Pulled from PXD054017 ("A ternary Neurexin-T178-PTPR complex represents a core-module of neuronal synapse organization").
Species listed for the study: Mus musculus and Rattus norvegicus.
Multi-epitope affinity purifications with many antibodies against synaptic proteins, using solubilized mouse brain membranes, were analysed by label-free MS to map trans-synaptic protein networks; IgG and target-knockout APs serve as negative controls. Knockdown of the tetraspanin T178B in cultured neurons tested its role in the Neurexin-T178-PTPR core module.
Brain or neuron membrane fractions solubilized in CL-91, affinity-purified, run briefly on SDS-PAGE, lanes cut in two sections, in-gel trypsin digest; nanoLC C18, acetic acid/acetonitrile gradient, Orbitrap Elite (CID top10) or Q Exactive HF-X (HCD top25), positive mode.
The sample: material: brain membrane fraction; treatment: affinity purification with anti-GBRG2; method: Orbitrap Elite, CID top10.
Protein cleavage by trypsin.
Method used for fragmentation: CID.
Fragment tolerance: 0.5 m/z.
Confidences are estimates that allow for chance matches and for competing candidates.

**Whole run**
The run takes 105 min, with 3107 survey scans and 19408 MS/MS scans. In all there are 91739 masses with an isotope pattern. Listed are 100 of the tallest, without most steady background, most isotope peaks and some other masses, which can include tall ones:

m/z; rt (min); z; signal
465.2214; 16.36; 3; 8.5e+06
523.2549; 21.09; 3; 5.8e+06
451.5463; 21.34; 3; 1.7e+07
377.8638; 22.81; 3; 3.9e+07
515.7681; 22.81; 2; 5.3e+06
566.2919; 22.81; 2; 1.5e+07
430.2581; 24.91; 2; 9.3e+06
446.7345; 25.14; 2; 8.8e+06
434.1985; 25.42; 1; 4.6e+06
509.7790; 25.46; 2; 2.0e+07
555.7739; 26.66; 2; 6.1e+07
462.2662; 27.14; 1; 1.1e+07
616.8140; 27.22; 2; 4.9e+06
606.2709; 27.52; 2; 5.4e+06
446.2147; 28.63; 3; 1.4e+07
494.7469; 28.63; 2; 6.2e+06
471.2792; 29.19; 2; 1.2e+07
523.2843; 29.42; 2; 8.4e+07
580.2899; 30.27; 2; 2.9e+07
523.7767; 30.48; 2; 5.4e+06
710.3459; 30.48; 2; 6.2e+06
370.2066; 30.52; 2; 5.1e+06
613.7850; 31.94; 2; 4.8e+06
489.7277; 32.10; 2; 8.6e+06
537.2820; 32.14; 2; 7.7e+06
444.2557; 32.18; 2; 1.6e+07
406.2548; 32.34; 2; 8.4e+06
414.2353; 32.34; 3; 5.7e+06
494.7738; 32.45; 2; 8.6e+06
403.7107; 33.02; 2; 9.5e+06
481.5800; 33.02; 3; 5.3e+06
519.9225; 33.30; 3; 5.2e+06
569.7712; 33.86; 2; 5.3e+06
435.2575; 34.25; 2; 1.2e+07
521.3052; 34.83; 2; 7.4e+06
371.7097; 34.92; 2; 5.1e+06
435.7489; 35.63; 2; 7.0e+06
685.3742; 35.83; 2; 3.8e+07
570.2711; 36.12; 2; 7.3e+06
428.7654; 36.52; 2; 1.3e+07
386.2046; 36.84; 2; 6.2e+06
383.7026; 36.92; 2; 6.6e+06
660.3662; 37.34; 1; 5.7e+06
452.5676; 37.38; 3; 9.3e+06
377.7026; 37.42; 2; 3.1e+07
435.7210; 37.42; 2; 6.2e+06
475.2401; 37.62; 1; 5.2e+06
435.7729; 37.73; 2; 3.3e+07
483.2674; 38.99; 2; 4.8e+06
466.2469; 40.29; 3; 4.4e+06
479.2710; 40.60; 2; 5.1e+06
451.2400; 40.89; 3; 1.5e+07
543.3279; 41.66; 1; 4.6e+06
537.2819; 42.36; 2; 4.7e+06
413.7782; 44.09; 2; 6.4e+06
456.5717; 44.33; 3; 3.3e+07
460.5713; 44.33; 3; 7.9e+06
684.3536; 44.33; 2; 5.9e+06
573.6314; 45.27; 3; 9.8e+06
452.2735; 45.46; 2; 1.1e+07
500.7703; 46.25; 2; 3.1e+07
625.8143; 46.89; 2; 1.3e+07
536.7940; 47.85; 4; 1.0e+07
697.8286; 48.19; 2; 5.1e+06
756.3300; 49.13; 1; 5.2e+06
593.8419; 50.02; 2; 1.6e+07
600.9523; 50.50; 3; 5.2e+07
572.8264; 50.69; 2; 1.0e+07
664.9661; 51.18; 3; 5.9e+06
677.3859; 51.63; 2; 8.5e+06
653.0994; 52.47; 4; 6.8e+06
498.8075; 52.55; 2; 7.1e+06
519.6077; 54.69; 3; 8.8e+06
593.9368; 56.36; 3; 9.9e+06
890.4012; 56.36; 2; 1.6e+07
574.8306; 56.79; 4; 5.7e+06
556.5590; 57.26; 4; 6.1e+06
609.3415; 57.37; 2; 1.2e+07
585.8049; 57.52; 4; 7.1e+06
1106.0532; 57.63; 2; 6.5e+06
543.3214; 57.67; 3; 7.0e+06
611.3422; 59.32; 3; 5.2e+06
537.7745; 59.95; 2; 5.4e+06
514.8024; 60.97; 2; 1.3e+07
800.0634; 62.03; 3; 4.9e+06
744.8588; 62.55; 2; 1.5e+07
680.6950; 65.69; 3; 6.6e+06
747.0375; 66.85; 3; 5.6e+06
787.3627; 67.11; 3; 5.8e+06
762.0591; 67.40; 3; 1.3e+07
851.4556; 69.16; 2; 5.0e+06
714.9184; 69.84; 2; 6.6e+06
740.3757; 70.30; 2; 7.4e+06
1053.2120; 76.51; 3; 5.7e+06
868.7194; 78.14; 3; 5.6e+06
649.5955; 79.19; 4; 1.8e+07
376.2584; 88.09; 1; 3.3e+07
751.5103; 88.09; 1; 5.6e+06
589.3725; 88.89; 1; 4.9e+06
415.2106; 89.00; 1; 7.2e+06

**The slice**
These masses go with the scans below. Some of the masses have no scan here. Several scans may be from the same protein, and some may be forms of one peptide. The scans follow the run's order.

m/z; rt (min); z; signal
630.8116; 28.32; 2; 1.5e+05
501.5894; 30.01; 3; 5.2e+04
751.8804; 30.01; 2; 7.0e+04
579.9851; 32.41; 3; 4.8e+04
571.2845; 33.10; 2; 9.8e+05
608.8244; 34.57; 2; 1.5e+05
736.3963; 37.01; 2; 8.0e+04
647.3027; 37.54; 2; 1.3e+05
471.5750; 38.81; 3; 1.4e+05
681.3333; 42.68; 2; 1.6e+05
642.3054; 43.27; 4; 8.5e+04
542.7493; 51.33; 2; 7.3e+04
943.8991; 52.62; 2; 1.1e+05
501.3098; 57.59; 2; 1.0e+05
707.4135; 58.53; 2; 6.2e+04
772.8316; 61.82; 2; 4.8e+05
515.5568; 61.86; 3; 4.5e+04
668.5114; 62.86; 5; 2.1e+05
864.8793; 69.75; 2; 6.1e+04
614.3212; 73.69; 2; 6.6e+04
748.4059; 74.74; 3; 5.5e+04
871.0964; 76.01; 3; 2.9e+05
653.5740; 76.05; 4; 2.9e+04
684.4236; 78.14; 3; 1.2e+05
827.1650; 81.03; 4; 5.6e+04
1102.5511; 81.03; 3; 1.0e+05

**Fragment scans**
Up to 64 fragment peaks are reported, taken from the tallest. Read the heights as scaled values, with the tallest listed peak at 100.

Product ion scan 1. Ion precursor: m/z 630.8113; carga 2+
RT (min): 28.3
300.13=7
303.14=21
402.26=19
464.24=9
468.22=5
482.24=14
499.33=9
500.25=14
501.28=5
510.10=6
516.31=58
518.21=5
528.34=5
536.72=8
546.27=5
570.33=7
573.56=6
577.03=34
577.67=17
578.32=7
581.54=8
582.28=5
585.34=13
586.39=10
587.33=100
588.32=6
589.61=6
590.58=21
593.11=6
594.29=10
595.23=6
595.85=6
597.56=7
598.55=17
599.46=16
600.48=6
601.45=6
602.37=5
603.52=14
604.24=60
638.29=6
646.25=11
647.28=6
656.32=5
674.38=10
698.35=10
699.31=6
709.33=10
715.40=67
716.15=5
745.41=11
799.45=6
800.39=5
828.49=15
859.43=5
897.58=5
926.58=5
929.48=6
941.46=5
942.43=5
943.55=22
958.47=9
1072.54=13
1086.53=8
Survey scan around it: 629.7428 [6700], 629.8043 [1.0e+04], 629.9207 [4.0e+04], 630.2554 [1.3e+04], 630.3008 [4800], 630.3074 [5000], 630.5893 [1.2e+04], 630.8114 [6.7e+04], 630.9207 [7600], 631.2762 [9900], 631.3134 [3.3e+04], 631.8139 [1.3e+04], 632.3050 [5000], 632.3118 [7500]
Peak annotations:
303.14 y2
402.26 y3
516.31 y4
587.33 y5
715.40 y6
828.49 y7
943.55 y8
1072.54 y9
546.27 b5
674.38 b6
745.41 b7
859.43 b8
958.47 b9
1086.53 b10
499.33 y4-NH3
570.33 y5-NH3
698.35 y6-NH3
926.58 y8-NH3
300.13 b3-H2O
656.32 b6-H2O
941.46 b9-NH3
588.32 y5 M+1
699.31 y6-NH3 M+1
Proposed sequence: STES[+27.9949]LQANVQR
Certainty: 0.90
Other candidates: nothing close
Source protein: Large ribosomal subunit protein eL13 (Rpl13, P47963)

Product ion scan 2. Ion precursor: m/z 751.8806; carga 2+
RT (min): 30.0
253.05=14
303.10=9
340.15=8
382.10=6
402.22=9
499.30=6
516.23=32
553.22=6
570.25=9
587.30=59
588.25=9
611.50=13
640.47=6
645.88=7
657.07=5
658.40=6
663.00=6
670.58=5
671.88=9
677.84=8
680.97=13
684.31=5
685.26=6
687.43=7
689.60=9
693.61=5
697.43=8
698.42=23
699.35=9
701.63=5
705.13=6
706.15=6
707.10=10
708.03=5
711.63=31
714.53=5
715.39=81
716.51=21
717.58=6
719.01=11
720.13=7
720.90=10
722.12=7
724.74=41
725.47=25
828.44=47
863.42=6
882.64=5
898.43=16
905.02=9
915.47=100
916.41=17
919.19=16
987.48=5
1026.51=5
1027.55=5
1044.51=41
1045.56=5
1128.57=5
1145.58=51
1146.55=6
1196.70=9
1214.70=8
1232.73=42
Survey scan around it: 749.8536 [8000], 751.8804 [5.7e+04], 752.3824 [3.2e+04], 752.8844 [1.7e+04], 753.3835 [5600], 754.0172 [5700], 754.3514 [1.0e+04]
Compared with scan 1, this peptide measures about 242.14 Da heavier. The peaks in common include scan 1's y2, y3, y4, y5, y6 and y7. Shifted by that mass: scan 1's b7 to 987.48 (b9 here).
Peak annotations:
303.10 y2
402.22 y3
516.23 y4
587.30 y5
715.39 y6
828.44 y7
915.47 y8
1044.51 y9
1145.58 y10
1232.73 y11
680.97 y12++
588.25 b5
987.48 b9
499.30 y4-NH3
698.42 y6-NH3
1026.51 y9-H2O
1128.57 y10-NH3
1214.70 y11-H2O
671.88 y12-H2O++
253.05 b2-H2O
340.15 b3-H2O
570.25 b5-H2O or y5-NH3
898.43 b8-H2O or y8-NH3
699.35 y6-NH3 M+1
716.51 y6 M+1
1045.56 y9 M+1
1146.55 y10 M+1
Proposed sequence: [+27.9949]-NKSTESLQANVQR
Certainty: 0.85
Other candidates: NK[+27.9949]STESLQANVQR, probability 0.05
Source protein: Large ribosomal subunit protein eL13 (Rpl13, P47963)

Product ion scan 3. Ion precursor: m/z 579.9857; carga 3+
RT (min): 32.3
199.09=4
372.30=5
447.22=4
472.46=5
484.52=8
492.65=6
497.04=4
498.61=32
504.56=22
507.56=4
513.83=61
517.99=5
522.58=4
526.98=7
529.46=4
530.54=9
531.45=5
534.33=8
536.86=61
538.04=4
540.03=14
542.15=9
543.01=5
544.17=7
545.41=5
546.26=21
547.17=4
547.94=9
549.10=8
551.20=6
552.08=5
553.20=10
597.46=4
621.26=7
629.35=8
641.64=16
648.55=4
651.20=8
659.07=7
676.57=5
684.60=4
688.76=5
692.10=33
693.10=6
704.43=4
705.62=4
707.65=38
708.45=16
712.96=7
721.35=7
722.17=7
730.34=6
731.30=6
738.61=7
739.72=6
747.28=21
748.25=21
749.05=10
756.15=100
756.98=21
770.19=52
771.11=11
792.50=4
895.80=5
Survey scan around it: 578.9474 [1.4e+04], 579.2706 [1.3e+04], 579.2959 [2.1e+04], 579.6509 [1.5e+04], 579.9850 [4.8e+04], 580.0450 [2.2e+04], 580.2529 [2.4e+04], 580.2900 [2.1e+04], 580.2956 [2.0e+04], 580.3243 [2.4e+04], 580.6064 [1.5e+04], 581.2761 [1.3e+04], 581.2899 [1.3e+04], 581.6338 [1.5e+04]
Peak annotations:
484.52 y8++
641.64 y11++
692.10 y12++
756.15 y13++
498.61 b9++
540.03 y9-H2O++
199.09 a2
Proposed sequence: LLQ[+0.9840]TGQEKPRPGAWR
Certainty: 0.40
Other candidates: LLQTGQ[+0.9840]EKPRPGAWR, probability 0.35
Source protein: Large ribosomal subunit protein uL29m (Mrpl47, Q8K2Y7), if the peptide is right

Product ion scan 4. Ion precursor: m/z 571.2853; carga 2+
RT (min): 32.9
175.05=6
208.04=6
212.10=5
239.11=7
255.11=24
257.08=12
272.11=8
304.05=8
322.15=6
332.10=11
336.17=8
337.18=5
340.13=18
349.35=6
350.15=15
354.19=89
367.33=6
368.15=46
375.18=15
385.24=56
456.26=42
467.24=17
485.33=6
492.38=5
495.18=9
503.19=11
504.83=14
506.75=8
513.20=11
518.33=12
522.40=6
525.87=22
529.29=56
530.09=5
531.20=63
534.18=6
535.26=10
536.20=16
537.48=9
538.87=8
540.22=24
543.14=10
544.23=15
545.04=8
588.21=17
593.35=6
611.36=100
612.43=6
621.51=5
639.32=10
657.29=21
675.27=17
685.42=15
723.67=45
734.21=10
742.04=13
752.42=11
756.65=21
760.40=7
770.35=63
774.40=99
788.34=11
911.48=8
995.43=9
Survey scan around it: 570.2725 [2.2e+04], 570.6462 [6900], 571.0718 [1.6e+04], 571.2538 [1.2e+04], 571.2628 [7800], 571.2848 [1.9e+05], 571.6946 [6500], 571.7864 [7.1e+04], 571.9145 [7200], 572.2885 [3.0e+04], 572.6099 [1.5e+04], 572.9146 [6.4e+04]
Peak annotations: -
Proposed sequence: none found

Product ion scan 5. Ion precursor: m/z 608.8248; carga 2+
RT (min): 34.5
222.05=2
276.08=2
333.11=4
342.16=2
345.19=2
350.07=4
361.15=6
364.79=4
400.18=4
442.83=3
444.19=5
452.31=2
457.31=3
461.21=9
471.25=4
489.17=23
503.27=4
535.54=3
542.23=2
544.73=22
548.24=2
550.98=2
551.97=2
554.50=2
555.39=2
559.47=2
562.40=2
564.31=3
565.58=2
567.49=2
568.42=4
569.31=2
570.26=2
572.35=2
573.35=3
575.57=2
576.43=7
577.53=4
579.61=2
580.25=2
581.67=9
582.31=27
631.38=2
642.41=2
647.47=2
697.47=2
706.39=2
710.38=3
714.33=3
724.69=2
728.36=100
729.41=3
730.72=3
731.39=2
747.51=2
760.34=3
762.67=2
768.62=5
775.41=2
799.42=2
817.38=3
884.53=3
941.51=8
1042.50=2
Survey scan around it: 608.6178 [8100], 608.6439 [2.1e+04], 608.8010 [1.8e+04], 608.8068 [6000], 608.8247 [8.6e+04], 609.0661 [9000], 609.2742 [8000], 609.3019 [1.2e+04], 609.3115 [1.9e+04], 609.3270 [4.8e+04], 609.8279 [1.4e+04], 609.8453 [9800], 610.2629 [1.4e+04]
Peak annotations:
345.19 y3
503.27 y5
728.36 y7
364.79 y7++
884.53 y8
442.83 y8++
941.51 y9
544.73 y10++
580.25 y11++
333.11 b4
489.17 b5
714.33 b7
1042.50 b11
710.38 y7-H2O
461.21 a5
729.41 y7 M+1
Proposed sequence: GAFGK[+27.9949]PQGTVAR
Certainty: 0.90
Other candidates: nothing close
Source protein: Large ribosomal subunit protein uL16 (Rpl10, Q6ZWV3) (or a close relative)

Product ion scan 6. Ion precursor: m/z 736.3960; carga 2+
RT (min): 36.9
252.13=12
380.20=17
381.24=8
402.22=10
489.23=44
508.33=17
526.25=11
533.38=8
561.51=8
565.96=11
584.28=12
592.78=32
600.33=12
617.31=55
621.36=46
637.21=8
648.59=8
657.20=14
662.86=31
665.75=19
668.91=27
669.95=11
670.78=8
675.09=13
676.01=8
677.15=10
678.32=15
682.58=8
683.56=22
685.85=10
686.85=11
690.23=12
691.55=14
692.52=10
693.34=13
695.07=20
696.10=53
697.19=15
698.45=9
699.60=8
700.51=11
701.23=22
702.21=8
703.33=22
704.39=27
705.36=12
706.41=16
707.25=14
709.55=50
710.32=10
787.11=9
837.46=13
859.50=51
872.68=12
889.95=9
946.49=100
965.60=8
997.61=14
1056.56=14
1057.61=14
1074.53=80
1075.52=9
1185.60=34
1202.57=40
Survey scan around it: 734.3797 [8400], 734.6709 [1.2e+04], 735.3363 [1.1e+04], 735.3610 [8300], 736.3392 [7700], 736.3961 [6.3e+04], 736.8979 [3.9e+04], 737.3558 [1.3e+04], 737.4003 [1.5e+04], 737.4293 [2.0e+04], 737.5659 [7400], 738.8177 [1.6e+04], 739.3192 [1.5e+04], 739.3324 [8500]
Peak annotations:
402.22 y3
489.23 y4
617.31 y5
859.50 y7
946.49 y8
1074.53 y9
1202.57 y10
526.25 b4
600.33 y5-NH3
1056.56 y9-H2O
1185.60 y10-NH3
252.13 b2-H2O
380.20 b3-H2O
508.33 b4-H2O
837.46 b7-H2O
965.60 b8-H2O
1075.52 y9 M+1
Proposed sequence: [+27.9949]-LKQQSELQSQVR
Certainty: 0.85
Other candidates: nothing close
Source protein: LIM and SH3 domain protein 1 (Lasp1, Q61792)

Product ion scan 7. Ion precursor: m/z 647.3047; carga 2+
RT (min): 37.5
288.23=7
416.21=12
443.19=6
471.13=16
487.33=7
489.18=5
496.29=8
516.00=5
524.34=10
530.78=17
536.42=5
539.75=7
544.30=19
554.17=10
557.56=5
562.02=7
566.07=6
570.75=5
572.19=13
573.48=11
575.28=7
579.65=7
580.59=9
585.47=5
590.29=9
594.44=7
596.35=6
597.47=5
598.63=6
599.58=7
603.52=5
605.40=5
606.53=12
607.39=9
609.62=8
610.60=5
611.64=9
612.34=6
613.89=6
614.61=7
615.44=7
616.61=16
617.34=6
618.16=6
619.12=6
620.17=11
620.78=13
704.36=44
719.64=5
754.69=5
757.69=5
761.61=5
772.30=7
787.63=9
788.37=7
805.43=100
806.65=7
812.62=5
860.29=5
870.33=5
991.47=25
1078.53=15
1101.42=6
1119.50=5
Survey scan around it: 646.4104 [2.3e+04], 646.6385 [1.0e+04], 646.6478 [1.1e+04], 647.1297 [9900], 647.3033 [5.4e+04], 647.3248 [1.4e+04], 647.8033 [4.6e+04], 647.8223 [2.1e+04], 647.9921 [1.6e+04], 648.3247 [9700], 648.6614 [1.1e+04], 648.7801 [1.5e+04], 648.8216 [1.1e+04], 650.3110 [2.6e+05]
Peak annotations:
288.23 y2
416.21 y3
544.30 y4
704.36 y5
805.43 y6
991.47 y7
496.29 y7++
1078.53 y8
539.75 y8++
575.28 y9++
489.18 b5
590.29 b6
1119.50 b10
788.37 y6-NH3
530.78 y8-H2O++
471.13 b5-H2O
572.19 b6-H2O
860.29 b8-H2O
1101.42 b10-H2O
Proposed sequence: SGASWTC[+57.0215]QQLR
Certainty: 0.99
Other candidates: nothing close
Source protein: Large ribosomal subunit protein uL29m (Mrpl47, Q8K2Y7)

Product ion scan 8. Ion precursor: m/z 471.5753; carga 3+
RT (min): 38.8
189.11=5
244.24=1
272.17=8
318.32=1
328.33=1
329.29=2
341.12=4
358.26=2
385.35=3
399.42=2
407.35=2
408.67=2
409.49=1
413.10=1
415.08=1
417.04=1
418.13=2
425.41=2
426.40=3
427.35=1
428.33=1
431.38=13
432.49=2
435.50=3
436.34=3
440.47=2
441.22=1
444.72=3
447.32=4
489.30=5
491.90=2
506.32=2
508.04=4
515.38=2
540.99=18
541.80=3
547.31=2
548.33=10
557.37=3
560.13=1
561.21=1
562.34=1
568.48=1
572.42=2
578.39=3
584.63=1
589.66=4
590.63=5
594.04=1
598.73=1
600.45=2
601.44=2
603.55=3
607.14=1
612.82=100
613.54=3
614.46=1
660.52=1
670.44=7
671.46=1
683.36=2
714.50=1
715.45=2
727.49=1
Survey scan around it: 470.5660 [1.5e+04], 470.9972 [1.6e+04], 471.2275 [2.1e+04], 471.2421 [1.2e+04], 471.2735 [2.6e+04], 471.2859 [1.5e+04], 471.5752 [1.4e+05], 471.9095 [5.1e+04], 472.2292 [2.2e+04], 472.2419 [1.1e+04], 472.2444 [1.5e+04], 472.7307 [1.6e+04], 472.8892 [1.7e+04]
Peak annotations:
329.29 y3
508.04 y10++
Proposed sequence: GGRAGGSAGQWVGPR
Certainty: 0.50
Other candidates: nothing close
Source protein: Lectin, mannose-binding 2-like (Lman2l, A0A8I6G604, Rattus norvegicus), if the peptide is right

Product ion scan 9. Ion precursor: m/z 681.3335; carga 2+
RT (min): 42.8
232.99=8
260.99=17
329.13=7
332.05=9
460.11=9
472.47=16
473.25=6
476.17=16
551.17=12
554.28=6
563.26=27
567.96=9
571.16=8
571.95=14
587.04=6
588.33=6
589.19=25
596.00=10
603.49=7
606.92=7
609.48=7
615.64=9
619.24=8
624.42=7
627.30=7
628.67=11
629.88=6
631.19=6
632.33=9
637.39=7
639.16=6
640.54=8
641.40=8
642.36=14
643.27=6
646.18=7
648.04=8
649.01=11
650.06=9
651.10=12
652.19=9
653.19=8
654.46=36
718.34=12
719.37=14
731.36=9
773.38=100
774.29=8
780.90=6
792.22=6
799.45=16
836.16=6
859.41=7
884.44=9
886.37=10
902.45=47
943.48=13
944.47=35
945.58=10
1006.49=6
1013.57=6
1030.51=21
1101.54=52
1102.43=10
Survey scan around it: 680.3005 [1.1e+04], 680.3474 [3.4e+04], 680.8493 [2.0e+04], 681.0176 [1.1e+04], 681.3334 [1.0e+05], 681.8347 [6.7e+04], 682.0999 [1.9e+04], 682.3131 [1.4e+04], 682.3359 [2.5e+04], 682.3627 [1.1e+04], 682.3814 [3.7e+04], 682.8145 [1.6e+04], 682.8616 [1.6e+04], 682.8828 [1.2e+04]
Peak annotations:
476.17 y4
563.26 y5
773.38 y7
902.45 y8
1030.51 y9
1101.54 y10
551.17 y10++
260.99 b2
332.05 b3
460.11 b4
589.19 b5
799.45 b7
886.37 b8
884.44 y8-H2O
1013.57 y9-NH3
571.16 b5-H2O
232.99 a2
774.29 y7 M+1
Proposed sequence: MEAQEPLSSEKL
Certainty: 0.99
Other candidates: nothing close
Source protein: Isoform 5 of BCL11 transcription factor A (Bcl11a, Q9QYE3-13) (or a close relative)

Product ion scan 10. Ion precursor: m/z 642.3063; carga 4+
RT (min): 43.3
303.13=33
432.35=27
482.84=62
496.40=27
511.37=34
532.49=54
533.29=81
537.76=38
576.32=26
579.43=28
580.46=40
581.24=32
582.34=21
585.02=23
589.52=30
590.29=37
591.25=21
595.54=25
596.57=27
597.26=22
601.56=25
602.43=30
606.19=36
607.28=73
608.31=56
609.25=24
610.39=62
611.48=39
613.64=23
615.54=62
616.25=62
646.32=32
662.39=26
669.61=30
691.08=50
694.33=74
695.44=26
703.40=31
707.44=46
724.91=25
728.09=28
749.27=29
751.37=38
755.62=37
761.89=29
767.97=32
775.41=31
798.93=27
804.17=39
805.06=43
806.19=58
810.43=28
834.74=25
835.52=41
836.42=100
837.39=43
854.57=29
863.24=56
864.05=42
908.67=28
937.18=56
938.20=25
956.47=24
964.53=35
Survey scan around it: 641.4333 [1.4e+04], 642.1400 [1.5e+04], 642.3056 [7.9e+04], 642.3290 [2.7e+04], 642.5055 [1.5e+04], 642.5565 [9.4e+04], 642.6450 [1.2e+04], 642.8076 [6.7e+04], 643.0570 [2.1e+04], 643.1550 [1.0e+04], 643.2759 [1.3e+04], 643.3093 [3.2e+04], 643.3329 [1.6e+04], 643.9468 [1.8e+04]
Peak annotations:
303.13 y2
432.35 y3
533.29 y4
646.32 y5
775.41 y6
662.39 y10++
806.19 y12++
576.32 y13+++
937.18 y14++
724.91 y17+++
767.97 y18+++
694.33 b6
956.47 b8
854.57 y13-H2O++
755.62 y11++ or b18+++
695.44 b6 M+1
Proposed sequence: HQEGEIFDTE[+57.0215]KEKYEITEQR
Certainty: 0.20
Other candidates: HQEGEIFDTEK[+57.0215]EKYEITEQR, probability 0.20; HQEGEIFDTEKEK[+57.0215]YEITEQR, probability 0.20; HQEGEIFDTEKE[+57.0215]KYEITEQR, probability 0.10
Source protein: Large ribosomal subunit protein eL6 (Rpl6, P47911), if the peptide is right

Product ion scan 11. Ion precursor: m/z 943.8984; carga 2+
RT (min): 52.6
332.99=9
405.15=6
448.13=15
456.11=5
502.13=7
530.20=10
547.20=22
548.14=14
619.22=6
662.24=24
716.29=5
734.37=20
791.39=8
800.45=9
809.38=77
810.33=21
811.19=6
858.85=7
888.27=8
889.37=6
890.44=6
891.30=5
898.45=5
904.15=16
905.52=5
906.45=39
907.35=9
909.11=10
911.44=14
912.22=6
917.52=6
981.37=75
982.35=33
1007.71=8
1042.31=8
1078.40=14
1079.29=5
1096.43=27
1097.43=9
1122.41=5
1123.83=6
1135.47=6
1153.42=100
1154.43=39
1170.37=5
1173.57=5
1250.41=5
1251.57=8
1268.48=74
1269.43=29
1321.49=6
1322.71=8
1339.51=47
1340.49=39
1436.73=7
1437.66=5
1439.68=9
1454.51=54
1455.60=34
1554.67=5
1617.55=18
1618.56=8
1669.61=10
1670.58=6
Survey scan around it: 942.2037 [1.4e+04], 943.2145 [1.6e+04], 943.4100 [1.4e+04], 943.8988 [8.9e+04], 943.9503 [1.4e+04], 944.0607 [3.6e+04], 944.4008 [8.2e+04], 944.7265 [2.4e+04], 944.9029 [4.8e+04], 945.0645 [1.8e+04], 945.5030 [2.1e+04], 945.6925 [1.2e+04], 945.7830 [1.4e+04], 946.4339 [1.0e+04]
Peak annotations:
332.99 y3
448.13 y4
547.20 y5
662.24 y6
809.38 y7
981.37 y9
1096.43 y10
1153.42 y11
1268.48 y12
1339.51 y13
1454.51 y14
1617.55 y15
858.85 y16++
619.22 b6
734.37 b7
906.45 b9
1078.40 b11
1439.68 b14
1554.67 b15
1669.61 b16
1135.47 y11-H2O
1250.41 y12-H2O
1251.57 y12-NH3
1321.49 y13-H2O
800.45 y15-H2O++
716.29 b7-H2O
888.27 b9-H2O
405.15 a4
530.20 b5-H2O or y5-NH3
810.33 y7 M+1
889.37 b9-H2O M+1
982.35 y9 M+1
1097.43 y10 M+1
1154.43 y11 M+1
1269.43 y12 M+1
1455.60 y14 M+1
1618.56 y15 M+1
1670.58 b16 M+1
Proposed sequence: LGVYDADGDGDFDVDDAK
Certainty: 0.99
Other candidates: nothing close
Source protein: Isoform 3 of Aspartyl/asparaginyl beta-hydroxylase (Asph, Q8BSY0-3) (or a close relative)

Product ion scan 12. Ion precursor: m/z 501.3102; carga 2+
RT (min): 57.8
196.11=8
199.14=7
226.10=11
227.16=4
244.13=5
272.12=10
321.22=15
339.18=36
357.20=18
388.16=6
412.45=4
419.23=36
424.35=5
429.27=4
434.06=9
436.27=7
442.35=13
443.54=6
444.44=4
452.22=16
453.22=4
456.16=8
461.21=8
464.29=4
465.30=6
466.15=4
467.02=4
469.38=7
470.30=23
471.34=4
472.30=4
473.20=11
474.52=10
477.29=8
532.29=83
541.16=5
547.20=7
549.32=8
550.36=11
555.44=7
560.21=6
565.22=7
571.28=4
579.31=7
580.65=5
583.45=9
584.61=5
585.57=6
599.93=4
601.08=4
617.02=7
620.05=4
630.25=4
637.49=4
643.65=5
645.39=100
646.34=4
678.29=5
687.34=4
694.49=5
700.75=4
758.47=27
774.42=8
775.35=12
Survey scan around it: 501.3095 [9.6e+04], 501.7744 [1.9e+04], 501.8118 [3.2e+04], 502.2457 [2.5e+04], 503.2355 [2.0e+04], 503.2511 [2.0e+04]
Peak annotations:
272.12 y2
419.23 y3
532.29 y4
645.39 y5
758.47 y6
244.13 b2
357.20 b3
470.30 b4
583.45 b5
226.10 b2-H2O
339.18 b3-H2O
452.22 b4-H2O
471.34 b4 M+1
646.34 y5 M+1
Proposed sequence: [+27.9949]-SKLILFPR
Certainty: 0.40
Other candidates: S[+27.9949]KLILFPR, probability 0.25; SK[+27.9949]LILFPR, probability 0.25
Source protein: Large ribosomal subunit protein eL13 (Rpl13, P47963)

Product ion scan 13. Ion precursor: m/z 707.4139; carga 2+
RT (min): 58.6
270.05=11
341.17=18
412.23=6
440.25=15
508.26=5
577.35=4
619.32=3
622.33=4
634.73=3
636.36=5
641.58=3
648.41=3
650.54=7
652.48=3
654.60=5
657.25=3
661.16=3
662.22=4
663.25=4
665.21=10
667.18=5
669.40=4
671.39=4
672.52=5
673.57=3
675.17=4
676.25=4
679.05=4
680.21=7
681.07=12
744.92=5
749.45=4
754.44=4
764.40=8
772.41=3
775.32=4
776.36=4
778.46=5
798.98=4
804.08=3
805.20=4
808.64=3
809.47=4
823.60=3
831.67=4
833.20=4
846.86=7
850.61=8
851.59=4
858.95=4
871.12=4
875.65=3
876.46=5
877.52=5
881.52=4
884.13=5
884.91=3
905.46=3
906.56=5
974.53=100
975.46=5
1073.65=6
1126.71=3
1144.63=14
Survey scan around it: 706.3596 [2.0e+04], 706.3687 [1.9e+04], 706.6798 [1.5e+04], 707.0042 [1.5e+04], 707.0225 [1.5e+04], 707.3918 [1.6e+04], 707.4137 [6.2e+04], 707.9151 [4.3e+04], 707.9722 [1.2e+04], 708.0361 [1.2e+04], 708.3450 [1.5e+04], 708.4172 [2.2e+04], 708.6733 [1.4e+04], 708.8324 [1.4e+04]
Peak annotations:
508.26 y4
636.36 y5
749.45 y6
877.52 y7
974.53 y8
1073.65 y9
1144.63 y10
270.05 b2
341.17 b3
440.25 b4
665.21 b6
778.46 b7
906.56 b8
619.32 y5-NH3
648.41 b6-NH3
412.23 a4
975.46 y8 M+1
Proposed sequence: [+27.9949]-IKAVPQLQGYLR
Certainty: 0.45
Other candidates: IK[+27.9949]AVPQLQGYLR, probability 0.45
Source protein: Large ribosomal subunit protein eL6 (Rpl6, P47911)

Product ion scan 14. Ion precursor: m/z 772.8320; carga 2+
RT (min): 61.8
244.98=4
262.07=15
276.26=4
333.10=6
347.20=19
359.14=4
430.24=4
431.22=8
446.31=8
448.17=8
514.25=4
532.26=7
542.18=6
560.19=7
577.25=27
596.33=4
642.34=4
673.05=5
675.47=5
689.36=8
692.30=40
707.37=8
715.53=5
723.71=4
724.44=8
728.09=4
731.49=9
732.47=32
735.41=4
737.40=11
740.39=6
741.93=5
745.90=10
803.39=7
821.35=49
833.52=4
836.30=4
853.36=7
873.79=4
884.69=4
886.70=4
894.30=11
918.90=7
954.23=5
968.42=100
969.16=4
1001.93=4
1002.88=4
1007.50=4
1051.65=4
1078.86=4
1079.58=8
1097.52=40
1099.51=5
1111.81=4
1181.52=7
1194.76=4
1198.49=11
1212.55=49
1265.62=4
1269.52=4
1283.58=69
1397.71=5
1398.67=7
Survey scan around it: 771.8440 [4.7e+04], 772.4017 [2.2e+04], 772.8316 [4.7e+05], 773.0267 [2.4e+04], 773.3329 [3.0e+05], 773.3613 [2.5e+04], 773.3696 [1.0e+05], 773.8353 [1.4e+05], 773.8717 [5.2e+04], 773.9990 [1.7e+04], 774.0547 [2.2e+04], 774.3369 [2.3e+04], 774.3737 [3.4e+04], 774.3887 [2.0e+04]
Peak annotations:
276.26 y2
347.20 y3
446.31 y4
692.30 y6
821.35 y7
968.42 y8
1097.52 y9
1212.55 y10
1283.58 y11
642.34 y11++
1397.71 y12
262.07 b2
333.10 b3
448.17 b4
724.44 b6
853.36 b7
1099.51 b9
1198.49 b10
1269.52 b11
1398.67 b12
803.39 y7-H2O
1079.58 y9-H2O
1265.62 y11-H2O
430.24 b4-H2O
431.22 b4-NH3
560.19 b5-NH3
707.37 b6-NH3
836.30 b7-NH3
1181.52 b10-NH3
577.25 b5 or y5
Proposed sequence: FNADEFEDMVAEK
Certainty: 0.99
Other candidates: nothing close
Source protein: Large ribosomal subunit protein uL16 (Rpl10, Q6ZWV3)

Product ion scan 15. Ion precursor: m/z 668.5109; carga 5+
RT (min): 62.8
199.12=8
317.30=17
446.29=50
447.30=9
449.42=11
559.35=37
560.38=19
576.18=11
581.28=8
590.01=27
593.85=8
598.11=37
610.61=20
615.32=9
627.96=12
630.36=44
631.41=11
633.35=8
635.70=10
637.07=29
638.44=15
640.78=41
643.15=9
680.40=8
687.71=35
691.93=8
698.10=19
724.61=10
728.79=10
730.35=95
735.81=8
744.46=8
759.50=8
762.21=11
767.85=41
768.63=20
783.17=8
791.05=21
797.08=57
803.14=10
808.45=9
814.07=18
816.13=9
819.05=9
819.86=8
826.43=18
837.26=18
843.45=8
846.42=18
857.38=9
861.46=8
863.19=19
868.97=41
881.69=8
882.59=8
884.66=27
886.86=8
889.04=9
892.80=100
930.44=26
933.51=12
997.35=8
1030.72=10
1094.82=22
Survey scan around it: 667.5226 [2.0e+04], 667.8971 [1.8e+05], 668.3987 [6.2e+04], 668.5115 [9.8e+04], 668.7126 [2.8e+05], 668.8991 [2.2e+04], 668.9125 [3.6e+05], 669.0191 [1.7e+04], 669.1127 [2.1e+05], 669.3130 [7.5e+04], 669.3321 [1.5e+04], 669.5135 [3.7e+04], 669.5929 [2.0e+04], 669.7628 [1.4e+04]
Peak annotations:
317.30 y3
446.29 y4
559.35 y5
630.36 y6
759.50 y7
846.42 y8
933.51 y9
730.35 b6-NH3
447.30 y4 M+1
560.38 y5 M+1
631.41 y6 M+1
Proposed sequence: [+57.0215]-AKVDEFPLC[+57.0215]GHMVSDEYEQLSSEALEAAR
Certainty: 0.15
Other candidates: AKVDEFPLC[+57.0215]GHMVSDEYE[+57.0215]QLSSEALEAAR, probability 0.05; AKVDEFPLC[+57.0215]GHMVSD[+57.0215]EYEQLSSEALEAAR, probability 0.05
Source protein: Large ribosomal subunit protein uL16 (Rpl10, Q6ZWV3) (or a close relative), if the peptide is right

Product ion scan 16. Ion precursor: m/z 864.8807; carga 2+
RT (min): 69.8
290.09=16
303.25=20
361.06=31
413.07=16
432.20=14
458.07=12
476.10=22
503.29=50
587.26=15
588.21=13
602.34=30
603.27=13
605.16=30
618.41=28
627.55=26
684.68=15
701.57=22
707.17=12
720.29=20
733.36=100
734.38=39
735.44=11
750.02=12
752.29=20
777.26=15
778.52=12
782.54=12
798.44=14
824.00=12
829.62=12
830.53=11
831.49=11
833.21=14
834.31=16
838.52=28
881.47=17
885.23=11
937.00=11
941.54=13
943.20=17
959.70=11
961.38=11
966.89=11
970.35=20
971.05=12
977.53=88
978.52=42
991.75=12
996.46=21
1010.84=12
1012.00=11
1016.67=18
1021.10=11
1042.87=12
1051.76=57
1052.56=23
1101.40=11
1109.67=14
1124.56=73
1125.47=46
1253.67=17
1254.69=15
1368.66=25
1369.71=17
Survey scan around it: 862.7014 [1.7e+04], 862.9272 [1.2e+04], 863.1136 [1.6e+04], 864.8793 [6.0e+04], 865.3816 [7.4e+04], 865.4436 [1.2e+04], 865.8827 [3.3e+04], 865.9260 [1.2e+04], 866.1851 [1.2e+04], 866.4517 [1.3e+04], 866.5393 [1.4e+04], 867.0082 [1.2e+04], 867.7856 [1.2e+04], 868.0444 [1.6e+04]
Peak annotations:
303.25 y2
432.20 y3
503.29 y4
602.34 y5
733.36 y6
977.53 y8
1124.56 y9
1253.67 y10
627.55 y10++
1368.66 y11
720.29 y12++
290.09 b2
361.06 b3
476.10 b4
605.16 b5
752.29 b6
881.47 b7
996.46 b8
458.07 b4-H2O
587.26 b5-H2O
603.27 y5 M+1
734.38 y6 M+1
978.52 y8 M+1
1125.47 y9 M+1
1254.69 y10 M+1
1369.71 y11 M+1
Proposed sequence: [+27.9949]-FNADEFEDMVAEKR
Certainty: 0.80
Other candidates: nothing close
Source protein: Large ribosomal subunit protein uL16 (Rpl10, Q6ZWV3), if the peptide is right

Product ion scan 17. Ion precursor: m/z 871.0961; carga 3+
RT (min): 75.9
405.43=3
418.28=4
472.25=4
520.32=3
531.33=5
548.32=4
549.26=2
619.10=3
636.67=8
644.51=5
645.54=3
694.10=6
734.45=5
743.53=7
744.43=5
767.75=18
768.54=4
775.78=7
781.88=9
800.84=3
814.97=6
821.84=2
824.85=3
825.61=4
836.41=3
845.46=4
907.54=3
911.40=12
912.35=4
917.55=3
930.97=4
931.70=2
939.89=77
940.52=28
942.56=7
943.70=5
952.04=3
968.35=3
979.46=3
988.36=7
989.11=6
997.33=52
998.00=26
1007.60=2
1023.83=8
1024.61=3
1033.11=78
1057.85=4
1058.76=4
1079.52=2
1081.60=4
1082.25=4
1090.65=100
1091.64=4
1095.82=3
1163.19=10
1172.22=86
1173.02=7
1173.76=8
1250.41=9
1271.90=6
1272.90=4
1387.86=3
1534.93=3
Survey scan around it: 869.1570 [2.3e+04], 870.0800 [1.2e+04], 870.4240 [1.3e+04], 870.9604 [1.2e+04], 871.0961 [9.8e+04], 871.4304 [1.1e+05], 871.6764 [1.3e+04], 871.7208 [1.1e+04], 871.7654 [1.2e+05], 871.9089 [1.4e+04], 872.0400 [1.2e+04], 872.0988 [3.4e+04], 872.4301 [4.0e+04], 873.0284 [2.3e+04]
Compared with scan 11, the neutral mass is about 724.48 Da heavier. Shared peaks include that scan's b7. Moved by the same mass: scan 11's y3 to 1057.85 (y10 here), y5 to 1271.90 (y12 here).
Peak annotations:
418.28 y4
531.33 y5
644.51 y6
743.53 y7
942.56 y9
1057.85 y10
1271.90 y12
636.67 y12++
694.10 y13++
767.75 y14++
824.85 y15++
911.40 y17++
939.89 y18++
997.33 y19++
548.32 b5
734.45 b7
1023.83 y20-H2O++ or y20-NH3++
943.70 y9 M+1
1272.90 y12 M+1
Proposed sequence: LGVYDADGDGDFDVDDAKVLLGLTK
Certainty: 0.99
Other candidates: nothing close
Source protein: Isoform 3 of Aspartyl/asparaginyl beta-hydroxylase (Asph, Q8BSY0-3)

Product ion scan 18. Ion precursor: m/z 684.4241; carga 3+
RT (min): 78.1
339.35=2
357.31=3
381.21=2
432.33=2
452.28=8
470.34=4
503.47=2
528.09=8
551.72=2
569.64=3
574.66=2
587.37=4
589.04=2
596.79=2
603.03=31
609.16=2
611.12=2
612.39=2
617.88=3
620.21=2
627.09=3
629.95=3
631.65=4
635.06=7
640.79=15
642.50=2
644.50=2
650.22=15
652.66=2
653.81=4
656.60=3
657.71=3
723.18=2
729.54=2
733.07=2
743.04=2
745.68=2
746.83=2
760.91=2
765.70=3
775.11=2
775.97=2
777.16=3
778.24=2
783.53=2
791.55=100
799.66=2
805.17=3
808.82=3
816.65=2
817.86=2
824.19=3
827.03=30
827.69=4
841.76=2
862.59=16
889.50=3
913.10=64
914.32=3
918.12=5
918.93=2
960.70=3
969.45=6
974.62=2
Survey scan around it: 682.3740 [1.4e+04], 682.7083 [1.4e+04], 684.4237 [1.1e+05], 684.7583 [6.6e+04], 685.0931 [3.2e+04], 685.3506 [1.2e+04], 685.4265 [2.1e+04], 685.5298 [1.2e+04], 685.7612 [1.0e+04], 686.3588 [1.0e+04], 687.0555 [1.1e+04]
Peak annotations:
587.37 y5
799.66 y7
635.06 y11++
743.04 y13++
791.55 y14++
528.09 y14+++
827.03 y15++
862.59 y16++
913.10 y17++
470.34 b5
783.53 b8
640.79 y18-H2O+++
452.28 b5-H2O
Proposed sequence: LLTAAPSELRLSLVSLLVR
Certainty: 0.99
Other candidates: nothing close
Source protein: RIKEN cDNA 2410002F23 gene (2410002F23Rik, Q3TE80)

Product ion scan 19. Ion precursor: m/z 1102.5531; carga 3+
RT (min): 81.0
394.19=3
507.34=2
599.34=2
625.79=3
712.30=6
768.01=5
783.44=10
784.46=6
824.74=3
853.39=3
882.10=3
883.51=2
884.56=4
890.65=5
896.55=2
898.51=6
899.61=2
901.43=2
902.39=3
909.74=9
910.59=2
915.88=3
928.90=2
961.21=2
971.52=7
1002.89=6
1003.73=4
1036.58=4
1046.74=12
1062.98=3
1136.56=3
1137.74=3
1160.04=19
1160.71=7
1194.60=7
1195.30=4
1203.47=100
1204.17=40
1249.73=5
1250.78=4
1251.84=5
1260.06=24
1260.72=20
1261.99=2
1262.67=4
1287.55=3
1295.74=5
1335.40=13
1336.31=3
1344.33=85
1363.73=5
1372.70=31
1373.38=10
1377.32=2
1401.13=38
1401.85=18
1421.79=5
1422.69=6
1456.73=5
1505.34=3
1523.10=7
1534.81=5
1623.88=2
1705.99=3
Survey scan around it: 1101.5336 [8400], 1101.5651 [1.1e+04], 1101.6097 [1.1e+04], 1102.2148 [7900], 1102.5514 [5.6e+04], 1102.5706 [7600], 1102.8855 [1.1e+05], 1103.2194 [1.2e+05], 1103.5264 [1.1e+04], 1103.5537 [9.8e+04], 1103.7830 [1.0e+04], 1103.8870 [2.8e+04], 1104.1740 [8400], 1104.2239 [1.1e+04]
Peak annotations:
599.34 y4
712.30 y5
783.44 y6
898.51 y7
1136.56 y9
1249.73 y10
1421.79 y12
1534.81 y13
909.74 y16++
1160.04 y21++
1203.47 y22++
1260.06 y23++
1372.70 y26++
1401.13 y27++
901.43 b9
1204.17 b24++
883.51 b9-H2O
784.46 y6 M+1
899.61 y7 M+1
1250.78 y10 M+1
Proposed sequence: VYDQGGPALSLNSGELGLLGDLTHDAIFNYR
Certainty: 0.99
Other candidates: nothing close
Source protein: RIKEN cDNA 2410002F23 gene (2410002F23Rik, Q3TE80)

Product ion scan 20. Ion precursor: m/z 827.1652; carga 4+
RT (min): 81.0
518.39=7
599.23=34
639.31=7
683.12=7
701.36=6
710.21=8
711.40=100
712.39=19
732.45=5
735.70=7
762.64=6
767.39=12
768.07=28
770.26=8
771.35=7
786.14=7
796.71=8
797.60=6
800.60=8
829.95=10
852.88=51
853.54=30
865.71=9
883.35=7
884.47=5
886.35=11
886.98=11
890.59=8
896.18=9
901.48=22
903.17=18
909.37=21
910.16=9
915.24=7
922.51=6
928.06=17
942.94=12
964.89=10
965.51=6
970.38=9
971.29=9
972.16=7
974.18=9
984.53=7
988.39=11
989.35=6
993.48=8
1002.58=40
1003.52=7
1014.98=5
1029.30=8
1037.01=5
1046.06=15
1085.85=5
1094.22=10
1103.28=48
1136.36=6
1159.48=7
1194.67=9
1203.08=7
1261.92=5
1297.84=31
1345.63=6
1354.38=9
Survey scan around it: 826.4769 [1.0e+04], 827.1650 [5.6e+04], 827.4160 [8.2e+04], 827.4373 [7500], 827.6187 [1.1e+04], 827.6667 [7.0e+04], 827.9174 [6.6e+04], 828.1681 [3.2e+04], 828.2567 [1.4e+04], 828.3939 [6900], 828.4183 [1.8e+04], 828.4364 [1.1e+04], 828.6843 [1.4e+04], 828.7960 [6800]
The same neutral mass as scan 19, at another charge and at about the same time. Recurring here: scan 19's b9, y4 and y22++.
Peak annotations:
599.23 y4
518.39 y8++
711.40 y12++
768.07 y13++
852.88 y15++
974.18 y17++
1002.58 y18++
1046.06 y19++
1103.28 y20++
1159.48 y21++
1203.08 y22++
896.18 y25+++
901.48 b9
988.39 b10
829.95 b17++
886.35 b18++
942.94 b19++
1297.84 b26++
1354.38 b27++
1094.22 y20-H2O++
770.26 b8-H2O
883.35 b9-H2O
970.38 b10-H2O
909.37 y16++ or y26-H2O+++
989.35 b10 M+1
Proposed sequence: VYDQGGPALSLNSGELGLLGDLTHDAIFNYR
Certainty: 0.99
Other candidates: nothing close
Source protein: RIKEN cDNA 2410002F23 gene (2410002F23Rik, Q3TE80)

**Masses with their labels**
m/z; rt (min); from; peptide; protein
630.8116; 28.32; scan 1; STES[+27.9949]LQANVQR; Rpl13
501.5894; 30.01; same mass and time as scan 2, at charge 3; [+27.9949]-NKSTESLQANVQR (site uncertain); Rpl13
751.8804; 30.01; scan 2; [+27.9949]-NKSTESLQANVQR (site uncertain); Rpl13
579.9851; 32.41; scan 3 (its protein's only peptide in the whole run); LLQ[+0.9840]TGQEKPRPGAWR (only a guess); Mrpl47, if the peptide is right (rests on one peptide)
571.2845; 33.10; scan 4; no label; -
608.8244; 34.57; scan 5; GAFGK[+27.9949]PQGTVAR; Rpl10 (or a close relative)
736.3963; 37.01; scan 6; [+27.9949]-LKQQSELQSQVR; Lasp1
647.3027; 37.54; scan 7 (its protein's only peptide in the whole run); SGASWTC[+57.0215]QQLR; Mrpl47 (rests on one peptide)
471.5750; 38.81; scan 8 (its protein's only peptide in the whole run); GGRAGGSAGQWVGPR (uncertain); Lman2l, if the peptide is right (rests on one peptide)
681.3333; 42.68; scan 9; MEAQEPLSSEKL; Bcl11a (or a close relative)
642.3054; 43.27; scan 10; HQEGEIFDTE[+57.0215]KEKYEITEQR (only a guess); Rpl6, if the peptide is right
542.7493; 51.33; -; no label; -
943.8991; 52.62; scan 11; LGVYDADGDGDFDVDDAK; Asph (or a close relative)
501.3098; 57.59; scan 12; [+27.9949]-SKLILFPR (site uncertain); Rpl13
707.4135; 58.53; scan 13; [+27.9949]-IKAVPQLQGYLR (site uncertain); Rpl6
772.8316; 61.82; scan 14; FNADEFEDMVAEK; Rpl10
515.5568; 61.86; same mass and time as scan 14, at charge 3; FNADEFEDMVAEK; Rpl10
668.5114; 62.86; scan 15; [+57.0215]-AKVDEFPLC[+57.0215]GHMVSDEYEQLSSEALEAAR (only a guess); Rpl10 (or a close relative), if the peptide is right
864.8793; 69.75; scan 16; [+27.9949]-FNADEFEDMVAEKR (uncertain); Rpl10, if the peptide is right
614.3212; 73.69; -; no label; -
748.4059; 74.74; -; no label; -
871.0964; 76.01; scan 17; LGVYDADGDGDFDVDDAKVLLGLTK; Asph
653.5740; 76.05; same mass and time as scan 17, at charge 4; LGVYDADGDGDFDVDDAKVLLGLTK; Asph
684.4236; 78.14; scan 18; LLTAAPSELRLSLVSLLVR; RIKEN cDNA 2410002F23 gene (Q3TE80)
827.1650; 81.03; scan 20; VYDQGGPALSLNSGELGLLGDLTHDAIFNYR; RIKEN cDNA 2410002F23 gene (Q3TE80)
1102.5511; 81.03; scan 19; VYDQGGPALSLNSGELGLLGDLTHDAIFNYR; RIKEN cDNA 2410002F23 gene (Q3TE80)

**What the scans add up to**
- Scans 1, 2 and 12: 3 peptides of Large ribosomal subunit protein eL13 (Rpl13, P47963). These scans cover residues 104-116 and 122-129 of its 211 residues.
- Scans 5 and 14: 2 peptides of Large ribosomal subunit protein uL16 (Rpl10, Q6ZWV3). These scans cover residues 117-128 and 176-188 of its 214 residues. 1 of the peptides could also come from a close relative. Scans 15 and 16 may belong here too.
- Scans 11 and 17: 2 peptides of Isoform 3 of Aspartyl/asparaginyl beta-hydroxylase (Asph, Q8BSY0-3). These scans cover residues 111-135 of its 212 residues. 1 of the peptides could also come from a close relative.
- Scans 18, 19 and 20: 2 peptides of RIKEN cDNA 2410002F23 gene (2410002F23Rik, Q3TE80). These scans cover residues 45-75 and 159-177 of its 284 residues.